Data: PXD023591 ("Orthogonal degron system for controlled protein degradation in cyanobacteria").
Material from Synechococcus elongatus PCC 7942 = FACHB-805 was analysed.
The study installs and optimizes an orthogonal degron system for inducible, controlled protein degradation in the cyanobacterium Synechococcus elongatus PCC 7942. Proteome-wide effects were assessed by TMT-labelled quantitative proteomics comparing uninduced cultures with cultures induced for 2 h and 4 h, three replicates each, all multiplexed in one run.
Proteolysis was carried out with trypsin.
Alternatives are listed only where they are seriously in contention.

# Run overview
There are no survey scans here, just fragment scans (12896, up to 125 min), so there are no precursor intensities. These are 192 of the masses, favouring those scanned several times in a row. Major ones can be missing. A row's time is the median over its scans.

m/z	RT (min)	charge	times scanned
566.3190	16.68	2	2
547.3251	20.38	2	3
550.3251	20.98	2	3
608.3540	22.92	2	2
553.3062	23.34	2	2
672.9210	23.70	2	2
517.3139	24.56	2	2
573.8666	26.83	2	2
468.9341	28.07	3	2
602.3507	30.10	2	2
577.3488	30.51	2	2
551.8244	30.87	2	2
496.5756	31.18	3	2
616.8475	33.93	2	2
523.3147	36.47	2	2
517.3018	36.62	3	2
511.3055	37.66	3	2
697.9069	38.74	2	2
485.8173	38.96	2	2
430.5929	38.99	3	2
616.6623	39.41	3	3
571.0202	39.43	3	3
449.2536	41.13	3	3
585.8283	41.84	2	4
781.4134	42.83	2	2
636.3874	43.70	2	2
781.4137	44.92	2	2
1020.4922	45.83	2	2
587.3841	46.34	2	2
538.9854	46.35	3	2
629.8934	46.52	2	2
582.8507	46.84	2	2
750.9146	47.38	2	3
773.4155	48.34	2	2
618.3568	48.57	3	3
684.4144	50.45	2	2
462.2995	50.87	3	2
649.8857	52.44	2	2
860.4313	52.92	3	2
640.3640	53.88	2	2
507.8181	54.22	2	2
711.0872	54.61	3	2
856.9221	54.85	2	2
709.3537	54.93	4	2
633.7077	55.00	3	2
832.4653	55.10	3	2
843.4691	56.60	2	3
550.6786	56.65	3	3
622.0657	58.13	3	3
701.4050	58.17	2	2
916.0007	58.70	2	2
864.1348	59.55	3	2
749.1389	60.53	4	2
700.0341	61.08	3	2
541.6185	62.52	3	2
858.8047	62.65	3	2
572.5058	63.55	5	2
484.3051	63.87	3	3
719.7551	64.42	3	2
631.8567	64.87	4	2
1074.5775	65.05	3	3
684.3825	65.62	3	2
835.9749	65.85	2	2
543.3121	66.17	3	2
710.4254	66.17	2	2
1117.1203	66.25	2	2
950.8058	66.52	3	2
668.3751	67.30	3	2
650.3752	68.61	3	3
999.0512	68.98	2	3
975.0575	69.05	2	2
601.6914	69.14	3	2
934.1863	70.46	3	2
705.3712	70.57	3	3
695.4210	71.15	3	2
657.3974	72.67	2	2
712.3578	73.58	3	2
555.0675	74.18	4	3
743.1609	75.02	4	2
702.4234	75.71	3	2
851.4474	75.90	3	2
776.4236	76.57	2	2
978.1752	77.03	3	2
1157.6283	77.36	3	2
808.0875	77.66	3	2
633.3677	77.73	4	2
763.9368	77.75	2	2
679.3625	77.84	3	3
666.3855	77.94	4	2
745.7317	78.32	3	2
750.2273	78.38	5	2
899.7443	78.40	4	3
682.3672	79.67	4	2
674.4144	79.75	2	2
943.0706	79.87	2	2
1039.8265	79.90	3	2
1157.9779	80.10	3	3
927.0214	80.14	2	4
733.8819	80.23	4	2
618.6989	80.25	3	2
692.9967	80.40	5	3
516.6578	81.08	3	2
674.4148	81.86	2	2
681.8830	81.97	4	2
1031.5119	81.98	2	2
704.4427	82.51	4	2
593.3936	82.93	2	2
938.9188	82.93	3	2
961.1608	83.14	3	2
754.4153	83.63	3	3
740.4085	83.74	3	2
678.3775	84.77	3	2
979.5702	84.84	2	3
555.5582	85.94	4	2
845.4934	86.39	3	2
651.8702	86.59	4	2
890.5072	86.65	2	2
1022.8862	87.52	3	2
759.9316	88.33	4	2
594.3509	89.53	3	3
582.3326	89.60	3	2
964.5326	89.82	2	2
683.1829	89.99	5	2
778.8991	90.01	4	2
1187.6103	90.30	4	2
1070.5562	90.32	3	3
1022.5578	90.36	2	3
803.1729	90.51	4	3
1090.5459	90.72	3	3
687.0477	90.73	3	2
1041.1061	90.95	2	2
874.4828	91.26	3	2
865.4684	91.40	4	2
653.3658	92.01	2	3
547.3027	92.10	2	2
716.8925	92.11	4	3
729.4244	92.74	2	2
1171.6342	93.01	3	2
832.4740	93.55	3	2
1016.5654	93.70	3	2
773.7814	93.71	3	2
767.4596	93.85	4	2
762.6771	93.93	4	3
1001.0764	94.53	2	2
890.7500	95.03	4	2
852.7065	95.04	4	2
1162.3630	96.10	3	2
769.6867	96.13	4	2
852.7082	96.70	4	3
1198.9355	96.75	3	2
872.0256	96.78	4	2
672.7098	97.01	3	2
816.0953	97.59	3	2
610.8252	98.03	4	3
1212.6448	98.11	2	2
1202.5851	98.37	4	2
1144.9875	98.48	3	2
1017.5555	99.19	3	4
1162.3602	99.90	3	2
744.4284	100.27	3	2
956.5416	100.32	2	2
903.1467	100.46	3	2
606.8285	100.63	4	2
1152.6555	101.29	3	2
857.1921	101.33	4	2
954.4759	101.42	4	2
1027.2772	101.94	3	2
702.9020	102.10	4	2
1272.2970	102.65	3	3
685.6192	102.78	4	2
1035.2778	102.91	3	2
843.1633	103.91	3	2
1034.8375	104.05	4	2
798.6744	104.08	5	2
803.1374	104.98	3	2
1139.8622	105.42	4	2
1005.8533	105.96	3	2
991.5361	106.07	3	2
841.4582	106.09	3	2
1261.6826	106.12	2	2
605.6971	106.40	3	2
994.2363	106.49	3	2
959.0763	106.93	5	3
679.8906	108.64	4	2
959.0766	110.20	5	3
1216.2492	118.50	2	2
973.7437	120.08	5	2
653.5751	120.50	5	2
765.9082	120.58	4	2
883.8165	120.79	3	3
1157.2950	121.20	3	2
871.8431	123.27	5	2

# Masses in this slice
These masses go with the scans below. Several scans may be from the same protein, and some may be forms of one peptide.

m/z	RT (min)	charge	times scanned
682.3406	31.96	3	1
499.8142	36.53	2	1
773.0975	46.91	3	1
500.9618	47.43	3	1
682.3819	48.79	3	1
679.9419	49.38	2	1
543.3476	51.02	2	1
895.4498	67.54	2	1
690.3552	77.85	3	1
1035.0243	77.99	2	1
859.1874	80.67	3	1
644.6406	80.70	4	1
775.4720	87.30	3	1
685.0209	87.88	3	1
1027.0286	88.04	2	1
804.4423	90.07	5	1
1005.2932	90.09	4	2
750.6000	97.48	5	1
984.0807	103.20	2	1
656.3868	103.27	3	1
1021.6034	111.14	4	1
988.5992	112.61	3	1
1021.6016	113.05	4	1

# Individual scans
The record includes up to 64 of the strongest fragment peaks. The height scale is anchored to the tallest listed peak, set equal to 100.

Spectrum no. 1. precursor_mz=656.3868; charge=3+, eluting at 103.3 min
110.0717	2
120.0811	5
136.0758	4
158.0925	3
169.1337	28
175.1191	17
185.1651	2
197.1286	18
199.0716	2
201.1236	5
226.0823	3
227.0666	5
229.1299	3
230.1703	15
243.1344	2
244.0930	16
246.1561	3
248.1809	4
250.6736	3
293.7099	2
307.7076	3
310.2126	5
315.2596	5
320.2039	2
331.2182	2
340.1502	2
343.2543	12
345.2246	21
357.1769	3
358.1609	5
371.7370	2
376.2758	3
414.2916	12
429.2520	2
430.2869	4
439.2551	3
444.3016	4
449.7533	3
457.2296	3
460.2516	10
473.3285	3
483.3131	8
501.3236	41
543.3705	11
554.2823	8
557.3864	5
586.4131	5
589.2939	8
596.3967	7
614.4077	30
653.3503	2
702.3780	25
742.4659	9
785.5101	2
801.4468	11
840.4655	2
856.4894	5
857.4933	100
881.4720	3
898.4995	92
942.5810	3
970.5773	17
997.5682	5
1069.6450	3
Peaks accounted for:
175.1191: y1 +R
246.1561: y2 +A
345.2246: y3 +V
460.2516: y4 +D
589.2939: y5 +E
702.3780: y6 +L
801.4468: y7 +V
898.4995: y8 +P
449.7533: y8++
997.5682: y9 +V
343.2543: b1 +(+229.16)-I
414.2916: b2 +A
501.3236: b3 +S
614.4077: b4 +I
742.4659: b5 +Q
857.4933: b6 +D
970.5773: b7 +L
1069.6450: b8 +V
158.0925: y1-NH3
229.1299: y2-NH3
881.4720: y8-NH3
483.3131: b3-H2O
596.3967: b4-H2O
840.4655: b6-NH3
315.2596: a1
473.3285: a3
586.4131: a4
942.5810: a7
169.1337: VP-CO internal
197.1286: VP internal
201.1236: SI internal
243.1344: LE internal
244.0930: QD internal
310.2126: LVP internal
340.1502: LED-H2O internal
357.1769: IQD internal
358.1609: LED internal
439.2551: PVLE internal
457.2296: VLED internal
554.2823: PVLED internal
653.3503: PVLEDV internal
230.1703: tag ion
Best candidate: (+229.16)-IASIQDLVPVLEDVAR (0.99)
From: Chaperonin GroEL 2 (groEL2, Q5N3T6)

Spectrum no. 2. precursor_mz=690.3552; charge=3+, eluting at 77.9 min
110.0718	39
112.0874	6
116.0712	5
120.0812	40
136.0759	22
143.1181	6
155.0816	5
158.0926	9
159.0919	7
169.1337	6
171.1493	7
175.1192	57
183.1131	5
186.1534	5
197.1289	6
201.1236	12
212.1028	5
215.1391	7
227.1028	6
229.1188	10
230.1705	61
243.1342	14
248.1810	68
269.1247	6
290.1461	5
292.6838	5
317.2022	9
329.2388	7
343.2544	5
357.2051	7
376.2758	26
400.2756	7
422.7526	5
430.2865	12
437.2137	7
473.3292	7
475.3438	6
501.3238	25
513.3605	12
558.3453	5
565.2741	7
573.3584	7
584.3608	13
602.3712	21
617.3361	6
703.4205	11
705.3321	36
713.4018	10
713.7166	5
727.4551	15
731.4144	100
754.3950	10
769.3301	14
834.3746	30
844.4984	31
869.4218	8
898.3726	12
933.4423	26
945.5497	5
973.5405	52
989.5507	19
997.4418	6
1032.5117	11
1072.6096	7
Peaks accounted for:
175.1192: y1 +R
290.1461: y2 +D
437.2137: y3 +F
565.2741: y4 +Q
769.3301: y6 +GM(+15.99)
898.3726: y7 +E
997.4418: y8 +V
317.2022: b1 +(+229.16)-S
430.2865: b2 +L
501.3238: b3 +A
602.3712: b4 +T
731.4144: b5 +E
844.4984: b6 +L
973.5405: b7 +E
1072.6096: b8 +V
158.0926: y1-NH3
705.3321: y6-CH4SO
834.3746: y7-CH4SO
933.4423: y8-CH4SO
1032.5117: y9-CH4SO
584.3608: b4-H2O
713.4018: b5-H2O
473.3292: a3
703.4205: a5
945.5497: a7
201.1236: EV-CO internal
215.1391: EL-CO internal
229.1188: EV internal
243.1342: EL internal
112.0874: imm. R-NH3
120.0812: imm. F
230.1705: tag ion
Best candidate: (+229.16)-SLATELEVVEGM(+15.99)QFDR (0.99)
From: Chaperonin GroEL 2 (groEL2, Q5N3T6)

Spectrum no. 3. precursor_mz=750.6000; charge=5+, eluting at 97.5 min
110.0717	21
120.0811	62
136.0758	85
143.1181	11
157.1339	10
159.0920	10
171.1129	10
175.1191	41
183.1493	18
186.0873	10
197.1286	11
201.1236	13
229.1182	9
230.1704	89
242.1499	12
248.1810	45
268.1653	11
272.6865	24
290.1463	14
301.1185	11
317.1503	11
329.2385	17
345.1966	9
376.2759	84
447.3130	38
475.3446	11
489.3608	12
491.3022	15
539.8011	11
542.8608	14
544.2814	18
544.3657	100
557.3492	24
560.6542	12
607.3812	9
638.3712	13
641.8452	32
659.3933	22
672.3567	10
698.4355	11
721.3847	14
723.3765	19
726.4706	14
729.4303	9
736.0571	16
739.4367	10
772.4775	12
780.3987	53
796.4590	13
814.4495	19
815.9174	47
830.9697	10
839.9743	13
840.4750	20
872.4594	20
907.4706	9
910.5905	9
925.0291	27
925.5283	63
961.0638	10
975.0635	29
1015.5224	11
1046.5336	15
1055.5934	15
Peaks accounted for:
376.2759: y1 +K(+229.16)
447.3130: y2 +A
544.3657: y3 +P
272.6865: y3++
659.3933: y4 +D
772.4775: y5 +L
345.1966: b1 +(+229.16)-D
539.8011: b5++
641.8452: b7++ +FG
723.3765: b8++ +Y
780.3987: b9++ +N
815.9174: b10++ +A
872.4594: b11++ +L
1015.5224: b14++ +TGQ
143.1181: VA-CO internal
171.1129: VA internal
186.0873: NA internal
201.1236: DL-CO internal
229.1182: DL internal
120.0811: imm. F
136.0758: imm. Y
230.1704: tag ion
Best candidate: (+229.16)-DK(+229.16)DFNFGYNALTGQYEDLVASGILDPAK(+229.16) (0.90)
From: Chaperonin GroEL 2 (groEL2, Q5N3T6)

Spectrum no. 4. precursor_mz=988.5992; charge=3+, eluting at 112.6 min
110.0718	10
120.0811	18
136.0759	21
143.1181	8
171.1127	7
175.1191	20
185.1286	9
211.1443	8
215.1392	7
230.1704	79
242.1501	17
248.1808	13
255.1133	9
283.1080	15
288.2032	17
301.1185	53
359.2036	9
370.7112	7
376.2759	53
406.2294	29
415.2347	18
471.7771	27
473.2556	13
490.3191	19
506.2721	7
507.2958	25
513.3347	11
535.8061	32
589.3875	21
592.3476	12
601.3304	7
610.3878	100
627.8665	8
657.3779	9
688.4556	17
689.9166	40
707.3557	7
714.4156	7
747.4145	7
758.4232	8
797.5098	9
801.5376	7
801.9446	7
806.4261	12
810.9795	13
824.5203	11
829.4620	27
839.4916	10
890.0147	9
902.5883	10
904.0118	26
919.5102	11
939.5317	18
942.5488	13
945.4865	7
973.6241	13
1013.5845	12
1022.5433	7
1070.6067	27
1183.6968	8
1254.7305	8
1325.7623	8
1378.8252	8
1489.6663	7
Peaks accounted for:
376.2759: y1 +K(+229.16)
490.3191: y2 +N
589.3875: y3 +V
688.4556: y4 +V
801.5376: y5 +L
902.5883: y6 +T
973.6241: y7 +A
1378.8252: b11
689.9166: b11++
810.9795: b13++ +IE
839.4916: b14++ +G
904.0118: b15++ +E
939.5317: b16++ +A
230.1704: tag ion
Best candidate: (+229.16)-AGRPLLIIAEDIEGEALATLVVNK(+229.16) (0.90)
From: Chaperonin GroEL 2 (groEL2, Q5N3T6)

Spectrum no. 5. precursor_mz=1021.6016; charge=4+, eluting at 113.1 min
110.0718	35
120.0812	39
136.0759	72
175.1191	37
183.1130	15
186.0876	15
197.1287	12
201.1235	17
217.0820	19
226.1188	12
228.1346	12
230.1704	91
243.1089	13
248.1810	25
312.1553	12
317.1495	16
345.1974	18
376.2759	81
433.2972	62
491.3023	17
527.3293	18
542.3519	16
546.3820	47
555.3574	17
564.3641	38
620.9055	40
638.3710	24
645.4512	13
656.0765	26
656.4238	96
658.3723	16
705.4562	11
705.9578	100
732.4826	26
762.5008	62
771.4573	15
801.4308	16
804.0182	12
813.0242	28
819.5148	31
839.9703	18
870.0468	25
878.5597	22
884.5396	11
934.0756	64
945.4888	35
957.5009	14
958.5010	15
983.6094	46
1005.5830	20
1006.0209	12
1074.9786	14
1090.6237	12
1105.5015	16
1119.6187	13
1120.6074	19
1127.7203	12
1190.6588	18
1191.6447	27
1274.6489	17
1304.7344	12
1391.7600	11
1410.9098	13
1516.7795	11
Peaks accounted for:
376.2759: y1 +K(+229.16)
433.2972: y2 +G
546.3820: y3 +L
645.4512: y4 +V
732.4826: y5 +S
819.5148: y6 +S
1119.6187: y9 +DAN
1190.6588: y10 +A
1127.7203: b6
564.3641: b6++
620.9055: b7++ +I
656.4238: b8++ +A
1410.9098: b9 +V
705.9578: b9++
762.5008: b10++ +L
813.0242: b11++ +T
870.0468: b13++ +GG
934.0756: b14++ +Q
983.6094: b15++ +V
555.3574: b6-H2O++
804.0182: b11-H2O++
183.1130: IS-H2O internal
186.0876: GQ internal
201.1235: IS internal
217.0820: SE internal
228.1346: QV internal
243.1089: GGQ internal
230.1704: tag ion
Best candidate: (+229.16)-K(+229.16)AILQDIAVLTGGQVISEEVGLSLADANSSVLGK(+229.16) (0.99)
From: Chaperonin GroEL 2 (groEL2, Q5N3T6)

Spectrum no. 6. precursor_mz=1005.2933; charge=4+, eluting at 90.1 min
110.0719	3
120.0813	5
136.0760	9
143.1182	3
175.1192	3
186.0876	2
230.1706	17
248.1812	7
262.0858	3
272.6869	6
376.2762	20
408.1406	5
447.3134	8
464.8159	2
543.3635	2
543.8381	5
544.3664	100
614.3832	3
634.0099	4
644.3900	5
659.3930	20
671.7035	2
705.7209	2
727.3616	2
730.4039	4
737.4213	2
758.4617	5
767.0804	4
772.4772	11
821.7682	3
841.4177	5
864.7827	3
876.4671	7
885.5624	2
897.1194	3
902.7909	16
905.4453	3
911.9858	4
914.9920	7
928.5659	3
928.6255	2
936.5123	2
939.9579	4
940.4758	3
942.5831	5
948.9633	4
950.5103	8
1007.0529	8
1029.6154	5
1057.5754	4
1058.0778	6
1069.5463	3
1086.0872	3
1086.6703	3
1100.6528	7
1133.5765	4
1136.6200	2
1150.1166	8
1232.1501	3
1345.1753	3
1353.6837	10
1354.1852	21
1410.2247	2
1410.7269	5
Relative to scan 3, this peptide measures about 269.18 Da heavier. Recurring here: scan 3's y1, y2, y3, y3++, y4 and y5. Moved by the same mass, divided by the ion's charge: that scan's b1 to 614.3832 (b3 here), b9++ to 914.9920 (b11++ here), b10++ to 950.5103 (b12++ here), b11++ to 1007.0529 (b13++ here), b14++ to 1150.1166 (b16++ here).
Peaks accounted for:
376.2762: y1 +K(+229.16)
447.3134: y2 +A
544.3664: y3 +P
272.6869: y3++
659.3930: y4 +D
772.4772: y5 +L
885.5624: y6 +I
942.5831: y7 +G
1029.6154: y8 +S
1100.6528: y9 +A
614.3832: b3 +(+229.16)-LRD
1086.6703: b5 +K(+229.16)D
543.8381: b5++
914.9920: b11++
950.5103: b12++ +A
634.0099: b12+++
1007.0529: b13++ +L
671.7035: b13+++
1057.5754: b14++ +T
1086.0872: b15++ +G
1150.1166: b16++ +Q
767.0804: b16+++
1353.6837: b19++ +YED
902.7909: b19+++
1410.2247: b20++ +L
1345.1753: b19-NH3++
186.0876: NA internal
408.1406: YED internal
120.0813: imm. F
136.0760: imm. Y
230.1706: tag ion
1058.0778: b14++ isotope
1354.1852: b19++ isotope
1410.7269: b20++ isotope
Best candidate: (+229.16)-LRDK(+229.16)DFNFGYNALTGQYEDLVASGILDPAK(+229.16) (0.99)
From: Chaperonin GroEL 2 (groEL2, Q5N3T6)

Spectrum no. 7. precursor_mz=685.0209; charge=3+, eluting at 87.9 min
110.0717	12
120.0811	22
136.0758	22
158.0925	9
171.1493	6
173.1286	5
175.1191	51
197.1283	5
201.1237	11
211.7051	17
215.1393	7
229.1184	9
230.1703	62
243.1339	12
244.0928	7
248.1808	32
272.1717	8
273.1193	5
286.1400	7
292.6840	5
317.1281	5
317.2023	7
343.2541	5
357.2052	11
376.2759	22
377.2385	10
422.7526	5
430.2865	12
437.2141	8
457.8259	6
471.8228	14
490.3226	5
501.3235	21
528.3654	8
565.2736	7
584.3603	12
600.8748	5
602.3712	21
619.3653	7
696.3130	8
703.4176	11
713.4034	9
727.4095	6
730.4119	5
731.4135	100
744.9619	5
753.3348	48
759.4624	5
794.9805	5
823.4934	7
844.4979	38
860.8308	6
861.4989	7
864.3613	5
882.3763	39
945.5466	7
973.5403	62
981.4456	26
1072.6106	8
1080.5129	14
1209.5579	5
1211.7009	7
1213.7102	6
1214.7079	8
Compared with scan 2, the neutral mass is about 16.00 Da lighter. Recurring here: that scan's b4, b5, b6, b7, b8, y1, y3 and y4. Moved by the same mass: that scan's y6 to 753.3348, y7 to 882.3763, y8 to 981.4456.
Peaks accounted for:
175.1191: y1 +R
437.2141: y3 +FD
565.2736: y4 +Q
696.3130: y5 +M
753.3348: y6 +G
882.3763: y7 +E
981.4456: y8 +V
1080.5129: y9 +V
1209.5579: y10 +E
317.2023: b1 +(+229.16)-S
430.2865: b2 +L
501.3235: b3 +A
602.3712: b4 +T
731.4135: b5 +E
844.4979: b6 +L
973.5403: b7 +E
1072.6106: b8 +V
158.0925: y1-NH3
273.1193: y2-NH3
864.3613: y7-H2O
584.3603: b4-H2O
713.4034: b5-H2O
703.4176: a5
945.5466: a7
201.1237: EV-CO internal
215.1393: EL-CO internal
229.1184: EV internal
243.1339: EL internal
286.1400: VEG internal
317.1281: GMQ internal
120.0811: imm. F
230.1703: tag ion
Best candidate: (+229.16)-SLATELEVVEGMQFDR (0.99)
From: Chaperonin GroEL 2 (groEL2, Q5N3T6)

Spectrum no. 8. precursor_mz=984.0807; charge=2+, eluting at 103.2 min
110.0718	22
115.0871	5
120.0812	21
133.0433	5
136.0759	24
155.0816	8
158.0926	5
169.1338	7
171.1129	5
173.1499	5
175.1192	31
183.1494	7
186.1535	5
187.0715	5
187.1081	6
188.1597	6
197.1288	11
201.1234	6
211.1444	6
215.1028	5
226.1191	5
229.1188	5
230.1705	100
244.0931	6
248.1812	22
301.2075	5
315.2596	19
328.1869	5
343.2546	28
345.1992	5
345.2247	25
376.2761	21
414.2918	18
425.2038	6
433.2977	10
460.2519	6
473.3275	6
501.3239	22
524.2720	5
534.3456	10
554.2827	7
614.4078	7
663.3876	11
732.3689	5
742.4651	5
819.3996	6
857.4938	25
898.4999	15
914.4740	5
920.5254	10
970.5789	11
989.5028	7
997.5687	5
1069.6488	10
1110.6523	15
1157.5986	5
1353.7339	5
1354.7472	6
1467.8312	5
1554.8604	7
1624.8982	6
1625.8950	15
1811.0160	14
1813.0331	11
The same neutral mass as scan 1, in a different charge state and at about the same time. Shared peaks include that scan's b6, b7, b8, y1, y3, y4, y8 and y9.
Peaks accounted for:
175.1192: y1 +R
345.2247: y3 +VA
460.2519: y4 +D
898.4999: y8
997.5687: y9 +V
1110.6523: y10 +L
1353.7339: y12 +QD
1624.8982: y15 +ASI
343.2546: b1 +(+229.16)-I
414.2918: b2 +A
501.3239: b3 +S
614.4078: b4 +I
742.4651: b5 +Q
857.4938: b6 +D
970.5789: b7 +L
1069.6488: b8 +V
158.0926: y1-NH3
315.2596: a1
473.3275: a3
328.1869: DLV internal
554.2827: PVLED internal
230.1705: tag ion
1354.7472: y12 isotope
Best candidate: (+229.16)-IASIQDLVPVLEDVAR (0.90)
From: Chaperonin GroEL 2 (groEL2, Q5N3T6)

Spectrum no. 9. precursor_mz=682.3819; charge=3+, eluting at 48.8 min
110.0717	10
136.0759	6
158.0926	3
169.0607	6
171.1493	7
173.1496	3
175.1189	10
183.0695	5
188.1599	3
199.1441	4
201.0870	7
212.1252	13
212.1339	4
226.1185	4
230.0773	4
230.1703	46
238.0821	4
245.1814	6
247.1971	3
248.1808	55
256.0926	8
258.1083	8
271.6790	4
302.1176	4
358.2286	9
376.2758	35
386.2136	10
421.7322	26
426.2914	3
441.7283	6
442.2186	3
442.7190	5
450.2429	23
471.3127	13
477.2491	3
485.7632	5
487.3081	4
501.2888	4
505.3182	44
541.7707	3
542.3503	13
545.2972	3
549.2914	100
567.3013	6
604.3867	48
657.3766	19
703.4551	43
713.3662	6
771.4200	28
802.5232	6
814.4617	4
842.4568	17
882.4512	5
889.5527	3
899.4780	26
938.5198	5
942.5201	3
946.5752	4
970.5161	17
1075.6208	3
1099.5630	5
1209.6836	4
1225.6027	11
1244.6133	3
Peaks accounted for:
376.2758: y1 +K(+229.16)
505.3182: y2 +E
604.3867: y3 +V
703.4551: y4 +V
802.5232: y5 +V
889.5527: y6 +S
946.5752: y7 +G
1075.6208: y8 +E
358.2286: b1 +(+229.16)-Q
471.3127: b2 +I
542.3503: b3 +A
657.3766: b4 +D
771.4200: b5 +N
842.4568: b6 +A
899.4780: b7 +G
970.5161: b8 +A
1099.5630: b9 +E
487.3081: y2-H2O
882.4512: b7-NH3
1225.6027: b11-H2O
814.4617: a6
942.5201: a8
171.1493: VV-CO internal
199.1441: VV internal
201.0870: AE internal
230.0773: DN internal
258.1083: GAE internal
230.1703: tag ion
Best candidate: (+229.16)-QIADNAGAEGSVVVEK(+229.16) (0.99)
From: Chaperonin GroEL 2 (groEL2, Q5N3T6)

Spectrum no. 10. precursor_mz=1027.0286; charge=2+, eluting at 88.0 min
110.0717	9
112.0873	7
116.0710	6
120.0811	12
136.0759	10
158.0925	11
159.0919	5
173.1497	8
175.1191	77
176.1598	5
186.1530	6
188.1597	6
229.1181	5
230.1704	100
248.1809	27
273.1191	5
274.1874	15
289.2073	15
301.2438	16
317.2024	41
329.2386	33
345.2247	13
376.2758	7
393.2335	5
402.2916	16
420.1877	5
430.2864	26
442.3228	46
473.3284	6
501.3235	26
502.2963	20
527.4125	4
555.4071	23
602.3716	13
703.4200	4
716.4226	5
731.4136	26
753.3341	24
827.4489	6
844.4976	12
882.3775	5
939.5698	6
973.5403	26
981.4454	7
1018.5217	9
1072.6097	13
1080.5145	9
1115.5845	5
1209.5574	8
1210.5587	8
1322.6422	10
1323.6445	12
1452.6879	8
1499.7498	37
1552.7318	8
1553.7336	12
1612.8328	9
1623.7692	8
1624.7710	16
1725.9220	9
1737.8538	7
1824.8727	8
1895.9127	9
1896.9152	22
Same neutral mass as scan 7, in a different charge state and at about the same time. Shared peaks include scan 7's b7, b8, y1, y6, y7, y8, y9 and y10.
Peaks accounted for:
175.1191: y1 +R
753.3341: y6
882.3775: y7 +E
981.4454: y8 +V
1080.5145: y9 +V
1209.5574: y10 +E
1322.6422: y11 +L
1552.7318: y13 +TE
1623.7692: y14 +A
317.2024: b1 +(+229.16)-S
430.2864: b2 +L
501.3235: b3 +A
602.3716: b4 +T
731.4136: b5 +E
844.4976: b6 +L
973.5403: b7 +E
1072.6097: b8 +V
158.0925: y1-NH3
273.1191: y2-NH3
420.1877: y3-NH3
289.2073: a1
402.2916: a2
473.3284: a3
703.4200: a5
1018.5217: precursor-NH3++
229.1181: EV internal
112.0873: imm. R-NH3
120.0811: imm. F
230.1704: tag ion
1210.5587: y10 isotope
1323.6445: y11 isotope
1553.7336: y13 isotope
Best candidate: (+229.16)-SLATELEVVEGMQFDR (0.99)
From: Chaperonin GroEL 2 (groEL2, Q5N3T6)
Probably co-isolated: (+229.16)-VLLPTGEWQLADVEVR/2 at m/z 1027.58, with y2 274.1874, b2 442.3228, y4 502.2963, b3 555.4071, b7 939.5698, y9 1115.5845, y13 1499.7498, y14 1612.8328, y15 1725.9220

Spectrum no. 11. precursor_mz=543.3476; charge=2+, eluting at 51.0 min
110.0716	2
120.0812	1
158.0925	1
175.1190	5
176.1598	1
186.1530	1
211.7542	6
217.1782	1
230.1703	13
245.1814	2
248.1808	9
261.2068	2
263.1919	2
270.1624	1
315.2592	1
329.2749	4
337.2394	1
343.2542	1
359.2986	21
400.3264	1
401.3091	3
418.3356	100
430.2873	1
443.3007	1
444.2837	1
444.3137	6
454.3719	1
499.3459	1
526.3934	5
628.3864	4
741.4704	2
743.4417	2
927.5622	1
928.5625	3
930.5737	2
Peaks accounted for:
175.1190: y1 +R
743.4417: y7
343.2542: b1 +(+229.16)-L
499.3459: b3 +GV
628.3864: b4 +E
741.4704: b5 +I
158.0925: y1-NH3
315.2592: a1
230.1703: tag ion
Best candidate: (+229.16)-LGVEIVAR (0.90)
From: Chaperonin GroEL 2 (groEL2, Q5N3T6)

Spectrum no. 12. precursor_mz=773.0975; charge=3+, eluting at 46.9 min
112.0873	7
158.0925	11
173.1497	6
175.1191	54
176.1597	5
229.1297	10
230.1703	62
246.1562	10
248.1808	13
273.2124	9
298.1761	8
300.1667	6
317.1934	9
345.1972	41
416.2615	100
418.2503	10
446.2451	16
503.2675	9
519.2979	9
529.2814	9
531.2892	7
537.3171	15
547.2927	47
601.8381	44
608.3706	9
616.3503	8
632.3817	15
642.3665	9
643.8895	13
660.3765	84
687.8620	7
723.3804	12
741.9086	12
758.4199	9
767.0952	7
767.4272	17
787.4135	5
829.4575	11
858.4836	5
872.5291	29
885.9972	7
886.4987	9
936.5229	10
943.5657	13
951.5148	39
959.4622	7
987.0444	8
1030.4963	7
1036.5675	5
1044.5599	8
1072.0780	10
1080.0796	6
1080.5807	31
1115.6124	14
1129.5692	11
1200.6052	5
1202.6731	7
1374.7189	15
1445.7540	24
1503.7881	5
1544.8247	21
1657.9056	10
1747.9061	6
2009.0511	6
Peaks accounted for:
175.1191: y1 +R
246.1562: y2 +A
317.1934: y3 +A
416.2615: y4 +V
531.2892: y5 +D
537.3171: y8++ +NK(+229.16)A
1202.6731: y9 +E
601.8381: y9++
1374.7189: y11 +GD
687.8620: y11++
1445.7540: y12 +A
723.3804: y12++
1544.8247: y13 +V
1657.9056: y14 +I
829.4575: y14++
885.9972: y15++ +I
936.5229: y16++ +T
987.0444: y17++ +T
345.1972: b1 +(+229.16)-D
446.2451: b2 +T
547.2927: b3 +T
660.3765: b4 +I
872.5291: b6 +IV
943.5657: b7 +A
1115.6124: b9 +GD
858.4836: b12++ +ENK(+229.16)
951.5148: b14++ +AD
1036.5675: b16++ +VA
1072.0780: b17++ +A
158.0925: y1-NH3
229.1297: y2-NH3
300.1667: y3-NH3
529.2814: b3-H2O
642.3665: b4-H2O
418.2503: a2
519.2979: a3
632.3817: a4
767.0952: precursor-H2O+++
767.4272: precursor-NH3+++
112.0873: imm. R-NH3
230.1703: tag ion
886.4987: y15++ isotope
Best candidate: (+229.16)-DTTIIVAGDENK(+229.16)ADVAAR (0.99)
From: Chaperonin GroEL 2 (groEL2, Q5N3T6)

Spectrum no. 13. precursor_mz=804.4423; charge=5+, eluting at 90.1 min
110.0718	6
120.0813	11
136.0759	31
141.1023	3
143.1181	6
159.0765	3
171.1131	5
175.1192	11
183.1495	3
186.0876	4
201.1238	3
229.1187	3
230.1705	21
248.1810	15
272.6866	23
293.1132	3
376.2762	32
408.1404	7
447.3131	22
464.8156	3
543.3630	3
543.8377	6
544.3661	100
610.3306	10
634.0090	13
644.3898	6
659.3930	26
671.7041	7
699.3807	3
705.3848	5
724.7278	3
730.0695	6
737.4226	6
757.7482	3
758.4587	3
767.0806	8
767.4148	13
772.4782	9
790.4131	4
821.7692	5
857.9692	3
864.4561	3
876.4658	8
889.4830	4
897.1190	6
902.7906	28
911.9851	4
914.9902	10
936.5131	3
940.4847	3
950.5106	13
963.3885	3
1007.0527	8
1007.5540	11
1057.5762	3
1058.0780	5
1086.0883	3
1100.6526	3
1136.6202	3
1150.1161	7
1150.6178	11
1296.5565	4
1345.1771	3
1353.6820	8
The same neutral mass as scan 6, at another charge and at about the same time. The peaks in common include that scan's b19+++, y1, y2, y3, y3++, y4, y5 and y9.
Peaks accounted for:
376.2762: y1 +K(+229.16)
447.3131: y2 +A
544.3661: y3 +P
272.6866: y3++
659.3930: y4 +D
772.4782: y5 +L
1100.6526: y9
543.8377: b5++
857.9692: b10++
914.9902: b11++ +N
610.3306: b11+++
950.5106: b12++ +A
634.0090: b12+++
1007.0527: b13++ +L
671.7041: b13+++
1057.5762: b14++ +T
705.3848: b14+++
1086.0883: b15++ +G
1150.1161: b16++ +Q
767.0806: b16+++
864.4561: b18+++ +YE
1353.6820: b19++ +D
902.7906: b19+++
940.4847: b20+++ +L
1345.1771: b19-NH3++
143.1181: VA-CO internal
159.0765: TG internal
171.1131: VA internal
186.0876: NA internal
201.1238: DL-CO internal
229.1187: DL internal
293.1132: YE internal
408.1404: YED internal
120.0813: imm. F
136.0759: imm. Y
230.1705: tag ion
767.4148: b16+++ isotope
1007.5540: b13++ isotope
1058.0780: b14++ isotope
1150.6178: b16++ isotope
Best candidate: (+229.16)-LRDK(+229.16)DFNFGYNALTGQYEDLVASGILDPAK(+229.16) (0.99)
From: Chaperonin GroEL 2 (groEL2, Q5N3T6)

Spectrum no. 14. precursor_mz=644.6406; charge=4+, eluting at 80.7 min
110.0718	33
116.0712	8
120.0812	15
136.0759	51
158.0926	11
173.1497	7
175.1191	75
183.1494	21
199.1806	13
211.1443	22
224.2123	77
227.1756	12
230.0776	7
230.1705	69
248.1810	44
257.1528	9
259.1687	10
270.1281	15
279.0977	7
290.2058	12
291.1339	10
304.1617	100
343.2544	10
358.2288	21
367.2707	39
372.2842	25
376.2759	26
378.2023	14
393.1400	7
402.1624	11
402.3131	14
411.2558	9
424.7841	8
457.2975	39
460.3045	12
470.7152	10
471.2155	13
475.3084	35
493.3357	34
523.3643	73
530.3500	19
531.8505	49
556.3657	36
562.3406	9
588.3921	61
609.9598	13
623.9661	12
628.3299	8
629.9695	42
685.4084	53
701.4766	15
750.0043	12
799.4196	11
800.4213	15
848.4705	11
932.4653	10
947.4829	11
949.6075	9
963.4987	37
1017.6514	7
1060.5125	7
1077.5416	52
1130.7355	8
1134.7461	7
Peaks accounted for:
376.2759: y1 +K(+229.16)
367.2707: y2++ +K(+229.16)
424.7841: y3++ +D
949.6075: y4 +T
475.3084: y4++
531.8505: y5++ +L
588.3921: y6++ +L
701.4766: y8++ +LI
750.0043: y9++ +P
358.2288: b1 +(+229.16)-Q
457.2975: b2 +V
556.3657: b3 +V
685.4084: b4 +E
848.4705: b5 +Y
963.4987: b6 +D
1077.5416: b7 +N
1060.5125: b7-NH3
393.1400: YDN internal
136.0759: imm. Y
230.1705: tag ion
Best candidate: (+229.16)-QVVEYDNPLILLTDK(+229.16)K(+229.16) (0.99)
From: Chaperonin GroEL 2 (groEL2, Q5N3T6)

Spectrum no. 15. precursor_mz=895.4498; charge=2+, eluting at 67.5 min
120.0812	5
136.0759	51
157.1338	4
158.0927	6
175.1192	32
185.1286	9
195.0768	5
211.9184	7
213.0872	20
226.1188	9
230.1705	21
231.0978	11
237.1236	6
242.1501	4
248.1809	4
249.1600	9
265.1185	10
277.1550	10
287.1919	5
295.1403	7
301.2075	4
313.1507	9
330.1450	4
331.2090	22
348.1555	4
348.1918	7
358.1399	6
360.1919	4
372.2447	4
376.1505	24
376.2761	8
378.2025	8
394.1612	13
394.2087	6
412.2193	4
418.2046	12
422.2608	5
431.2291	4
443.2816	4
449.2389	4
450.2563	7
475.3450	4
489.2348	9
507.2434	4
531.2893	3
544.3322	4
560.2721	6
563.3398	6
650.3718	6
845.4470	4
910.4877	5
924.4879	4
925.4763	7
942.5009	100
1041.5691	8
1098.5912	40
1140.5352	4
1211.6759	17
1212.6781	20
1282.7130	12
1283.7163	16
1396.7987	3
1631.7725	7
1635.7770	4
Peaks accounted for:
175.1192: y1 +R
418.2046: y3 +QD
1140.5352: y9
287.1919: b1 +(+229.16)-G
450.2563: b2 +Y
563.3398: b3 +L
650.3718: b4 +S
910.4877: b6 +PY
158.0927: y1-NH3
422.2608: a2
330.1450: SPY-H2O internal
348.1555: SPY internal
348.1918: FVT internal
120.0812: imm. F
136.0759: imm. Y
230.1705: tag ion
Best candidate: (+229.16)-GYLSPYFVTDQDR (0.99)
From: Chaperonin GroEL 2 (groEL2, Q5N3T6)

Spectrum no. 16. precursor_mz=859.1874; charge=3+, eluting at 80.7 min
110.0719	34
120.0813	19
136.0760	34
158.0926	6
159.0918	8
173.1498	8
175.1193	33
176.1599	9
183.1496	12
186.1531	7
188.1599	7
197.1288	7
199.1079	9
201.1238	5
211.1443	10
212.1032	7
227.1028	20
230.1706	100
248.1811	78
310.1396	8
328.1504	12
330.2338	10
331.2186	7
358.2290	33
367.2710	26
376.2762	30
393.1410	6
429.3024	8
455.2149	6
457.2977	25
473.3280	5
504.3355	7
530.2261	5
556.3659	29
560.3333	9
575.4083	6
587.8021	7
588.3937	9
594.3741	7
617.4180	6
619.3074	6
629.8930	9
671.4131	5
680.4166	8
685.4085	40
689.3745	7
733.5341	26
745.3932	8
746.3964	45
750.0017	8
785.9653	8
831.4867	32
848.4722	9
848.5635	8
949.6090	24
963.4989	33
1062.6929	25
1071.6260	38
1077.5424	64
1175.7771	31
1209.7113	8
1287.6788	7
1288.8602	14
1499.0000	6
Same neutral mass as scan 14, at another charge and at about the same time. The peaks in common include that scan's b5, b6, b7, y1, y2++, y4, y6++ and y9++.
Peaks accounted for:
376.2762: y1 +K(+229.16)
733.5341: y2 +K(+229.16)
367.2710: y2++
848.5635: y3 +D
949.6090: y4 +T
1062.6929: y5 +L
1175.7771: y6 +L
588.3937: y6++
1288.8602: y7 +I
1499.0000: y9 +PL
750.0017: y9++
358.2290: b1 +(+229.16)-Q
457.2977: b2 +V
556.3659: b3 +V
685.4085: b4 +E
848.4722: b5 +Y
963.4989: b6 +D
1077.5424: b7 +N
1287.6788: b9 +PL
330.2338: a1
429.3024: a2
183.1496: PL-CO internal
211.1443: PL internal
212.1032: NP internal
393.1410: YDN internal
136.0760: imm. Y
230.1706: tag ion
Best candidate: (+229.16)-QVVEYDNPLILLTDK(+229.16)K(+229.16) (0.99)
From: Chaperonin GroEL 2 (groEL2, Q5N3T6)

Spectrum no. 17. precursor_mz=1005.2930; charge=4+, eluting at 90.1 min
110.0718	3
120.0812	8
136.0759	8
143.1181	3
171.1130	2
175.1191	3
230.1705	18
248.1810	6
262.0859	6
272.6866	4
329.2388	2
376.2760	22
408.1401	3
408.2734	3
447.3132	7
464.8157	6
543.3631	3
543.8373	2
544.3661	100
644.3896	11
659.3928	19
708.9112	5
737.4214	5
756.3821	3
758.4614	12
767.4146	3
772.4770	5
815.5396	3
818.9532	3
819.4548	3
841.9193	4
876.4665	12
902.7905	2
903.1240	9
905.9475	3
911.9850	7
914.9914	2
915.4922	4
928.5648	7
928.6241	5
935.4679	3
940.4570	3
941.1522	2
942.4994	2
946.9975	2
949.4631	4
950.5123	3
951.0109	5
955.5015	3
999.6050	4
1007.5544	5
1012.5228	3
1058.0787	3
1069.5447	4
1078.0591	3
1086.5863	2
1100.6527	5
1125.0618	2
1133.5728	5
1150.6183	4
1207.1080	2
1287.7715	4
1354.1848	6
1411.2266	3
Same precursor as scan 6 and at about the same time. Recurring here: that scan's b19+++, y1, y2, y3, y3++, y4, y5 and y9.
Peaks accounted for:
376.2760: y1 +K(+229.16)
447.3132: y2 +A
544.3661: y3 +P
272.6866: y3++
659.3928: y4 +D
772.4770: y5 +L
1100.6527: y9
543.8373: b5++
914.9914: b11++
950.5123: b12++ +A
902.7905: b19+++
915.4922: y15-H2O++
1086.5863: y19-H2O++
143.1181: VA-CO internal
171.1130: VA internal
408.1401: YED internal
120.0812: imm. F
136.0759: imm. Y
230.1705: tag ion
951.0109: b12++ isotope
Best candidate: (+229.16)-LRDK(+229.16)DFNFGYNALTGQYEDLVASGILDPAK(+229.16) (0.90)
From: Chaperonin GroEL 2 (groEL2, Q5N3T6)

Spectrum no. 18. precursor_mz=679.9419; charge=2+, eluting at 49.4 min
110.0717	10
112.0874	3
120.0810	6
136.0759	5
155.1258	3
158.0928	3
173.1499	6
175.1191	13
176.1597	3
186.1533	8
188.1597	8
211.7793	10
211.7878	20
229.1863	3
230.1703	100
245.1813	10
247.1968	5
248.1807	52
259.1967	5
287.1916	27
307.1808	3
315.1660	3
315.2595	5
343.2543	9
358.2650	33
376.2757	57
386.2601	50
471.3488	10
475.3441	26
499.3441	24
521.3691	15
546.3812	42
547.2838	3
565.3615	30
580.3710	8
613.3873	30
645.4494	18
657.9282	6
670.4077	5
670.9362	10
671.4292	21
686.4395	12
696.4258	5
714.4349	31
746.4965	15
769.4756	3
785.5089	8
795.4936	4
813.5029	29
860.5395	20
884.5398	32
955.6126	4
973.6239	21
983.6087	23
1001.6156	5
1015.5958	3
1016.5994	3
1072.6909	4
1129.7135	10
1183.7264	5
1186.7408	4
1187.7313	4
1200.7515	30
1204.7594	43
Peaks accounted for:
376.2757: y1 +K(+229.16)
475.3441: y2 +V
546.3812: y3 +A
645.4494: y4 +V
746.4965: y5 +T
860.5395: y6 +N
973.6239: y7 +L
1072.6909: y8 +V
287.1916: b1 +(+229.16)-G
386.2601: b2 +V
499.3441: b3 +L
613.3873: b4 +N
714.4349: b5 +T
813.5029: b6 +V
884.5398: b7 +A
983.6087: b8 +V
955.6126: y7-H2O
696.4258: b5-H2O
795.4936: b6-H2O
259.1967: a1
358.2650: a2
471.3488: a3
686.4395: a5
785.5089: a6
670.9362: precursor-H2O++
671.4292: precursor-NH3++
315.1660: NTV internal
230.1703: tag ion
Best candidate: (+229.16)-GVLNTVAVK(+229.16) (0.99)
From: Chaperonin GroEL 2 (groEL2, Q5N3T6)

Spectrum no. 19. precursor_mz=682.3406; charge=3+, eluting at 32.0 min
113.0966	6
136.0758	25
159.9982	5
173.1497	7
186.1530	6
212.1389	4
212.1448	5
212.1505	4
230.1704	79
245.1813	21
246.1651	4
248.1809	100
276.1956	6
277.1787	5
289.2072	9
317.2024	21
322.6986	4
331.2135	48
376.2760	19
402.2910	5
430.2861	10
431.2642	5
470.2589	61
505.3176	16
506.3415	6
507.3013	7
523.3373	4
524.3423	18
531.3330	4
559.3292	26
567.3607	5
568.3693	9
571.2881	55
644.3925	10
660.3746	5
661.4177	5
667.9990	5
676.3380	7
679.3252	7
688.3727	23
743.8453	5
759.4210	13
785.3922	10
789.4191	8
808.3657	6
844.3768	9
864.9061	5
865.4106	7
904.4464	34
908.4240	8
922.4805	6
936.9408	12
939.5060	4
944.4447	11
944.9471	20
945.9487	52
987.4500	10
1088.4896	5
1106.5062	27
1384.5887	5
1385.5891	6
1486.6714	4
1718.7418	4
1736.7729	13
Peaks accounted for:
376.2760: y1 +K(+229.16)
505.3176: y2 +E
661.4177: y3 +R
331.2135: y3++
939.5060: y5 +YD
470.2589: y5++
571.2881: y7++ +SD
679.3252: y9++ +TD
743.8453: y10++ +E
808.3657: y11++ +E
864.9061: y12++ +L
317.2024: b1 +(+229.16)-S
430.2861: b2 +L
559.3292: b3 +E
688.3727: b4 +E
789.4191: b5 +T
904.4464: b6 +D
1106.5062: b8 +SD
1384.5887: b10 +YD
644.3925: y3-NH3
322.6986: y3-NH3++
759.4210: y4-NH3
922.4805: y5-NH3
1088.4896: b8-H2O
289.2072: a1
402.2910: a2
531.3330: a3
660.3746: a4
676.3380: precursor-H2O+++
136.0758: imm. Y
230.1704: tag ion
865.4106: y12++ isotope
1385.5891: b10 isotope
Best candidate: (+229.16)-SLEETDSDYDREK(+229.16) (0.99)
From: Chaperonin GroEL 2 (groEL2, Q5N3T6)

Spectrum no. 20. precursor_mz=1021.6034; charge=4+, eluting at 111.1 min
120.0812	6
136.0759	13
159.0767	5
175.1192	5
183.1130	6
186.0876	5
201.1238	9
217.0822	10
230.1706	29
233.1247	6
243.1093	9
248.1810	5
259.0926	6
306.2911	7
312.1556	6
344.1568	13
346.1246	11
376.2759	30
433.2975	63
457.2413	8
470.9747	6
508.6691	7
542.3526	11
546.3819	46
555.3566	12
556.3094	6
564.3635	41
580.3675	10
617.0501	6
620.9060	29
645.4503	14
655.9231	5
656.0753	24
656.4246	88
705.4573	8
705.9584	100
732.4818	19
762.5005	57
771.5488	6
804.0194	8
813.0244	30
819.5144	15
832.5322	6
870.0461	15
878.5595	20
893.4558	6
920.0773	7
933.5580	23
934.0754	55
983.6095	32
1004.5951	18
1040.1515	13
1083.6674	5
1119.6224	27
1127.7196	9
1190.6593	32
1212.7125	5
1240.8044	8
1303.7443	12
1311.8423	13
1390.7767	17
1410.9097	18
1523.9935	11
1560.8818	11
The same precursor as scan 5, but 2 min earlier. Shared peaks include scan 5's y1, y2, y3, y4, y5, y6, y9 and y10.
Peaks accounted for:
376.2759: y1 +K(+229.16)
433.2975: y2 +G
546.3819: y3 +L
645.4503: y4 +V
732.4818: y5 +S
819.5144: y6 +S
933.5580: y7 +N
1004.5951: y8 +A
1119.6224: y9 +D
1190.6593: y10 +A
1303.7443: y11 +L
1390.7767: y12 +S
1560.8818: y14 +GL
771.5488: b3 +(+229.16)-K(+229.16)AI
1127.7196: b6 +LQD
564.3635: b6++
1240.8044: b7 +I
620.9060: b7++
1311.8423: b8 +A
656.4246: b8++
1410.9097: b9 +V
705.9584: b9++
1523.9935: b10 +L
762.5005: b10++
813.0244: b11++ +T
870.0461: b13++ +GG
934.0754: b14++ +Q
983.6095: b15++ +V
1040.1515: b16++ +I
1083.6674: b17++ +S
1212.7125: b19++ +EE
555.3566: b6-H2O++
804.0194: b11-H2O++
832.5322: b12-H2O++
159.0767: TG internal
183.1130: IS-H2O internal
186.0876: GQ internal
201.1238: IS internal
217.0822: SE internal
243.1093: GGQ internal
259.0926: EE internal
344.1568: TGGQ internal
346.1246: SEE internal
230.1706: tag ion
Best candidate: (+229.16)-K(+229.16)AILQDIAVLTGGQVISEEVGLSLADANSSVLGK(+229.16) (0.90)
From: Chaperonin GroEL 2 (groEL2, Q5N3T6)

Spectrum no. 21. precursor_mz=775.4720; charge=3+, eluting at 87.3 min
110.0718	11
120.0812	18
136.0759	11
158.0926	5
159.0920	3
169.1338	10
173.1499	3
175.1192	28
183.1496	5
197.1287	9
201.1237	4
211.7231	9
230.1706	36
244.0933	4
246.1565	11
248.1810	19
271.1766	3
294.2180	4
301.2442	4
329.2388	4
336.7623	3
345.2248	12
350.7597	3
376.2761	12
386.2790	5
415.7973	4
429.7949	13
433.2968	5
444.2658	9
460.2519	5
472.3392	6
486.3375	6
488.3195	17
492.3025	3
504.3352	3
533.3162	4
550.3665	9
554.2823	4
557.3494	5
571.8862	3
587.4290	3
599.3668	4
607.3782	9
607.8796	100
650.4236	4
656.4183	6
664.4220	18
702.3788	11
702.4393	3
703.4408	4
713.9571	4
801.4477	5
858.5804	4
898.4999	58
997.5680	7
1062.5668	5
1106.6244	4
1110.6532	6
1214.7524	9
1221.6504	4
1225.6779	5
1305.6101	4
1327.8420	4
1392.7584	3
Relative to scan 8, the neutral mass is about 357.25 Da heavier. The peaks in common include scan 8's y1, y3, y4, y8, y9 and y10. Shifted by that mass: scan 8's b3 to 858.5804 (b4 here), b6 to 1214.7524 (b7 here), b7 to 1327.8420 (b8 here).
Peaks accounted for:
175.1192: y1 +R
246.1565: y2 +A
345.2248: y3 +V
460.2519: y4 +D
702.3788: y6 +LE
801.4477: y7 +V
898.4999: y8 +P
997.5680: y9 +V
1110.6532: y10 +L
1225.6779: y11 +D
587.4290: b1 +(+229.16)-K(+229.16)
294.2180: b1++
350.7597: b2++ +I
386.2790: b3++ +A
858.5804: b4 +S
429.7949: b4++
486.3375: b5++ +I
550.3665: b6++ +Q
1214.7524: b7 +D
607.8796: b7++
1327.8420: b8 +L
664.4220: b8++
713.9571: b9++ +V
158.0926: y1-NH3
599.3668: b7-NH3++
169.1338: VP-CO internal
197.1287: VP internal
201.1237: SI internal
244.0933: QD internal
554.2823: PVLED internal
230.1706: tag ion
Best candidate: (+229.16)-K(+229.16)IASIQDLVPVLEDVAR (0.99)
From: Chaperonin GroEL 2 (groEL2, Q5N3T6)

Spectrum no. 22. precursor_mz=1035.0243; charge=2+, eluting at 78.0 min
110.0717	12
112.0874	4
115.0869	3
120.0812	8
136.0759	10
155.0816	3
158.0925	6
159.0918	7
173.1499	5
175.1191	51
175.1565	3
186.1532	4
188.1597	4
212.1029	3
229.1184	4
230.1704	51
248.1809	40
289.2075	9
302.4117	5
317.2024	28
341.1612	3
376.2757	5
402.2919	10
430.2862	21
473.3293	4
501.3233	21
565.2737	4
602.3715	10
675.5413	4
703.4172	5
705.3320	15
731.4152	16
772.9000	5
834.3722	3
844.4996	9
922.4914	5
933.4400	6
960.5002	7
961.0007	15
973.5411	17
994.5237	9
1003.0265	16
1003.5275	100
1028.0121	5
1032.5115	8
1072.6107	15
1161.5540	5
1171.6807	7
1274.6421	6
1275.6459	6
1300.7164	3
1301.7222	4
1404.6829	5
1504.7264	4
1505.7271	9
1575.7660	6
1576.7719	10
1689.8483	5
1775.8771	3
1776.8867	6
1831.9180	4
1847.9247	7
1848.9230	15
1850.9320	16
Same neutral mass as scan 2, in a different charge state and at about the same time. The peaks in common include that scan's b3, b4, b5, b6, b7, b8, y1 and y4.
Peaks accounted for:
175.1191: y1 +R
565.2737: y4 +QFD
317.2024: b1 +(+229.16)-S
430.2862: b2 +L
501.3233: b3 +A
602.3715: b4 +T
731.4152: b5 +E
844.4996: b6 +L
973.5411: b7 +E
1072.6107: b8 +V
1171.6807: b9 +V
1300.7164: b10 +E
158.0925: y1-NH3
705.3320: y6-CH4SO
834.3722: y7-CH4SO
933.4400: y8-CH4SO
1032.5115: y9-CH4SO
1161.5540: y10-CH4SO
1274.6421: y11-CH4SO
1504.7264: y13-CH4SO
1575.7660: y14-CH4SO
289.2075: a1
402.2919: a2
473.3293: a3
703.4172: a5
1003.0265: precursor-CH4SO++
112.0874: imm. R-NH3
120.0812: imm. F
230.1704: tag ion
1275.6459: y11-CH4SO isotope
1301.7222: b10 isotope
1576.7719: y14-CH4SO isotope
Best candidate: (+229.16)-SLATELEVVEGM(+15.99)QFDR (0.99)
From: Chaperonin GroEL 2 (groEL2, Q5N3T6)

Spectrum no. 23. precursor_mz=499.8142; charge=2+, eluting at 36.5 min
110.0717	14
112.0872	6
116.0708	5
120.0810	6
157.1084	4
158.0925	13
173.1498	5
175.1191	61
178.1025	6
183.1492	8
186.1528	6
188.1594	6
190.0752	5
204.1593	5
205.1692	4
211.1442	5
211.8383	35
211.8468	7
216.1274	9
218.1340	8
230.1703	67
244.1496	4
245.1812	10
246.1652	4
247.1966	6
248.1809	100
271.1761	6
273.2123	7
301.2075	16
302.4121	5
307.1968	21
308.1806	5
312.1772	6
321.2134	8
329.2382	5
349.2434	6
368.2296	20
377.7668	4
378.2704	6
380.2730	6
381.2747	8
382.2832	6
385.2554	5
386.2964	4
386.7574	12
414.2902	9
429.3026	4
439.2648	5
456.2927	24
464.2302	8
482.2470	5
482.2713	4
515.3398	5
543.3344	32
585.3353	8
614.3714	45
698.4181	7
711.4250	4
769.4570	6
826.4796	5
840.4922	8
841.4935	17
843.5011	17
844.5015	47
Peaks accounted for:
175.1191: y1 +R
385.2554: y3 +PL
456.2927: y4 +A
585.3353: y5 +E
698.4181: y6 +L
301.2075: b1 +(+229.16)-A
414.2902: b2 +L
543.3344: b3 +E
614.3714: b4 +A
711.4250: b5 +P
157.1084: y1-H2O
158.0925: y1-NH3
271.1761: y2-NH3
368.2296: y3-NH3
439.2648: y4-NH3
273.2123: a1
386.2964: a2
515.3398: a3
112.0872: imm. R-NH3
230.1703: tag ion
Best candidate: (+229.16)-ALEAPLR (0.99)
From: Chaperonin GroEL 2 (groEL2, Q5N3T6)

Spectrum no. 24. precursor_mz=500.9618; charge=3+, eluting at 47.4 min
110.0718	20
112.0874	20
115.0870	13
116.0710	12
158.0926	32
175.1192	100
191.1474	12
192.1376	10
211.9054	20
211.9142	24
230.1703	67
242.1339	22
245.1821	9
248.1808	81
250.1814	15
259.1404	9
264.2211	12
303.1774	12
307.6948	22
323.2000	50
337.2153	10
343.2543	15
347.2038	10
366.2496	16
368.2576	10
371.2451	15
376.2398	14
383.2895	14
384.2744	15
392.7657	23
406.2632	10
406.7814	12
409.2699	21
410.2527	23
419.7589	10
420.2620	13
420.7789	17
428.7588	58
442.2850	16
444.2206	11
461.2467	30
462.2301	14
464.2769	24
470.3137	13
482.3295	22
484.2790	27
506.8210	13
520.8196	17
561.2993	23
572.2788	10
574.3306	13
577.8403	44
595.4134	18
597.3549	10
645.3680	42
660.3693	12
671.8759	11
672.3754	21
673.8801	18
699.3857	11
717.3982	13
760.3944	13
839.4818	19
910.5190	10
Peaks accounted for:
175.1192: y1 +R
347.2038: y3 +AT
461.2467: y4 +N
574.3306: y5 +L
645.3680: y6 +A
760.3944: y7 +D
343.2543: b1 +(+229.16)-L
250.1814: b2++ +R
371.2451: b4++ +IE
428.7588: b5++ +D
464.2769: b6++ +A
520.8196: b7++ +L
577.8403: b8++ +N
158.0926: y1-NH3
259.1404: y2-NH3
444.2206: y4-NH3
482.3295: b2-NH3
595.4134: b3-NH3
839.4818: b5-NH3
910.5190: b6-NH3
112.0874: imm. R-NH3
230.1703: tag ion
Best candidate: (+229.16)-LRIEDALNATR (0.99)
From: Chaperonin GroEL 2 (groEL2, Q5N3T6)

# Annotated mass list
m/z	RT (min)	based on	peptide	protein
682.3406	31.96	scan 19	(+229.16)-SLEETDSDYDREK(+229.16)	groEL2
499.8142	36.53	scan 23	(+229.16)-ALEAPLR	groEL2
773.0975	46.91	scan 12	(+229.16)-DTTIIVAGDENK(+229.16)ADVAAR	groEL2
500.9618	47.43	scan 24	(+229.16)-LRIEDALNATR	groEL2
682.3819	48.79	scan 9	(+229.16)-QIADNAGAEGSVVVEK(+229.16)	groEL2
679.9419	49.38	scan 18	(+229.16)-GVLNTVAVK(+229.16)	groEL2
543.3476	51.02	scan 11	(+229.16)-LGVEIVAR	groEL2
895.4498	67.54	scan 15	(+229.16)-GYLSPYFVTDQDR	groEL2
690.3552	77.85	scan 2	(+229.16)-SLATELEVVEGM(+15.99)QFDR	groEL2
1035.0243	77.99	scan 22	(+229.16)-SLATELEVVEGM(+15.99)QFDR	groEL2
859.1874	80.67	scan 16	(+229.16)-QVVEYDNPLILLTDK(+229.16)K(+229.16)	groEL2
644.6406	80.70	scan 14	(+229.16)-QVVEYDNPLILLTDK(+229.16)K(+229.16)	groEL2
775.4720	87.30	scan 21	(+229.16)-K(+229.16)IASIQDLVPVLEDVAR	groEL2
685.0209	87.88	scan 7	(+229.16)-SLATELEVVEGMQFDR	groEL2
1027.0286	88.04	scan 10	(+229.16)-SLATELEVVEGMQFDR	groEL2
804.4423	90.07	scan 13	(+229.16)-LRDK(+229.16)DFNFGYNALTGQYEDLVASGILDPAK(+229.16)	groEL2
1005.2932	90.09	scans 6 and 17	(+229.16)-LRDK(+229.16)DFNFGYNALTGQYEDLVASGILDPAK(+229.16)	groEL2
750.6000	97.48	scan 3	(+229.16)-DK(+229.16)DFNFGYNALTGQYEDLVASGILDPAK(+229.16)	groEL2
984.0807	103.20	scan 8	(+229.16)-IASIQDLVPVLEDVAR	groEL2
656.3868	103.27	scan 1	(+229.16)-IASIQDLVPVLEDVAR	groEL2
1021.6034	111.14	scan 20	(+229.16)-K(+229.16)AILQDIAVLTGGQVISEEVGLSLADANSSVLGK(+229.16)	groEL2
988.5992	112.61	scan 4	(+229.16)-AGRPLLIIAEDIEGEALATLVVNK(+229.16)	groEL2
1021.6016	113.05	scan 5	(+229.16)-K(+229.16)AILQDIAVLTGGQVISEEVGLSLADANSSVLGK(+229.16)	groEL2

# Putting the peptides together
- Scans 1, 2, 3, 4, 5, 6, 7, 8, 9, 10, 11, 12, 13, 14, 15, 16, 17, 18, 19, 20, 21, 22, 23 and 24: 16 peptides of Chaperonin GroEL 2 (groEL2, Q5N3T6). These scans cover residues 181-265, 268-276, 285-318, 327-344, 351-363, 393-403 and 439-499 of its 555 residues.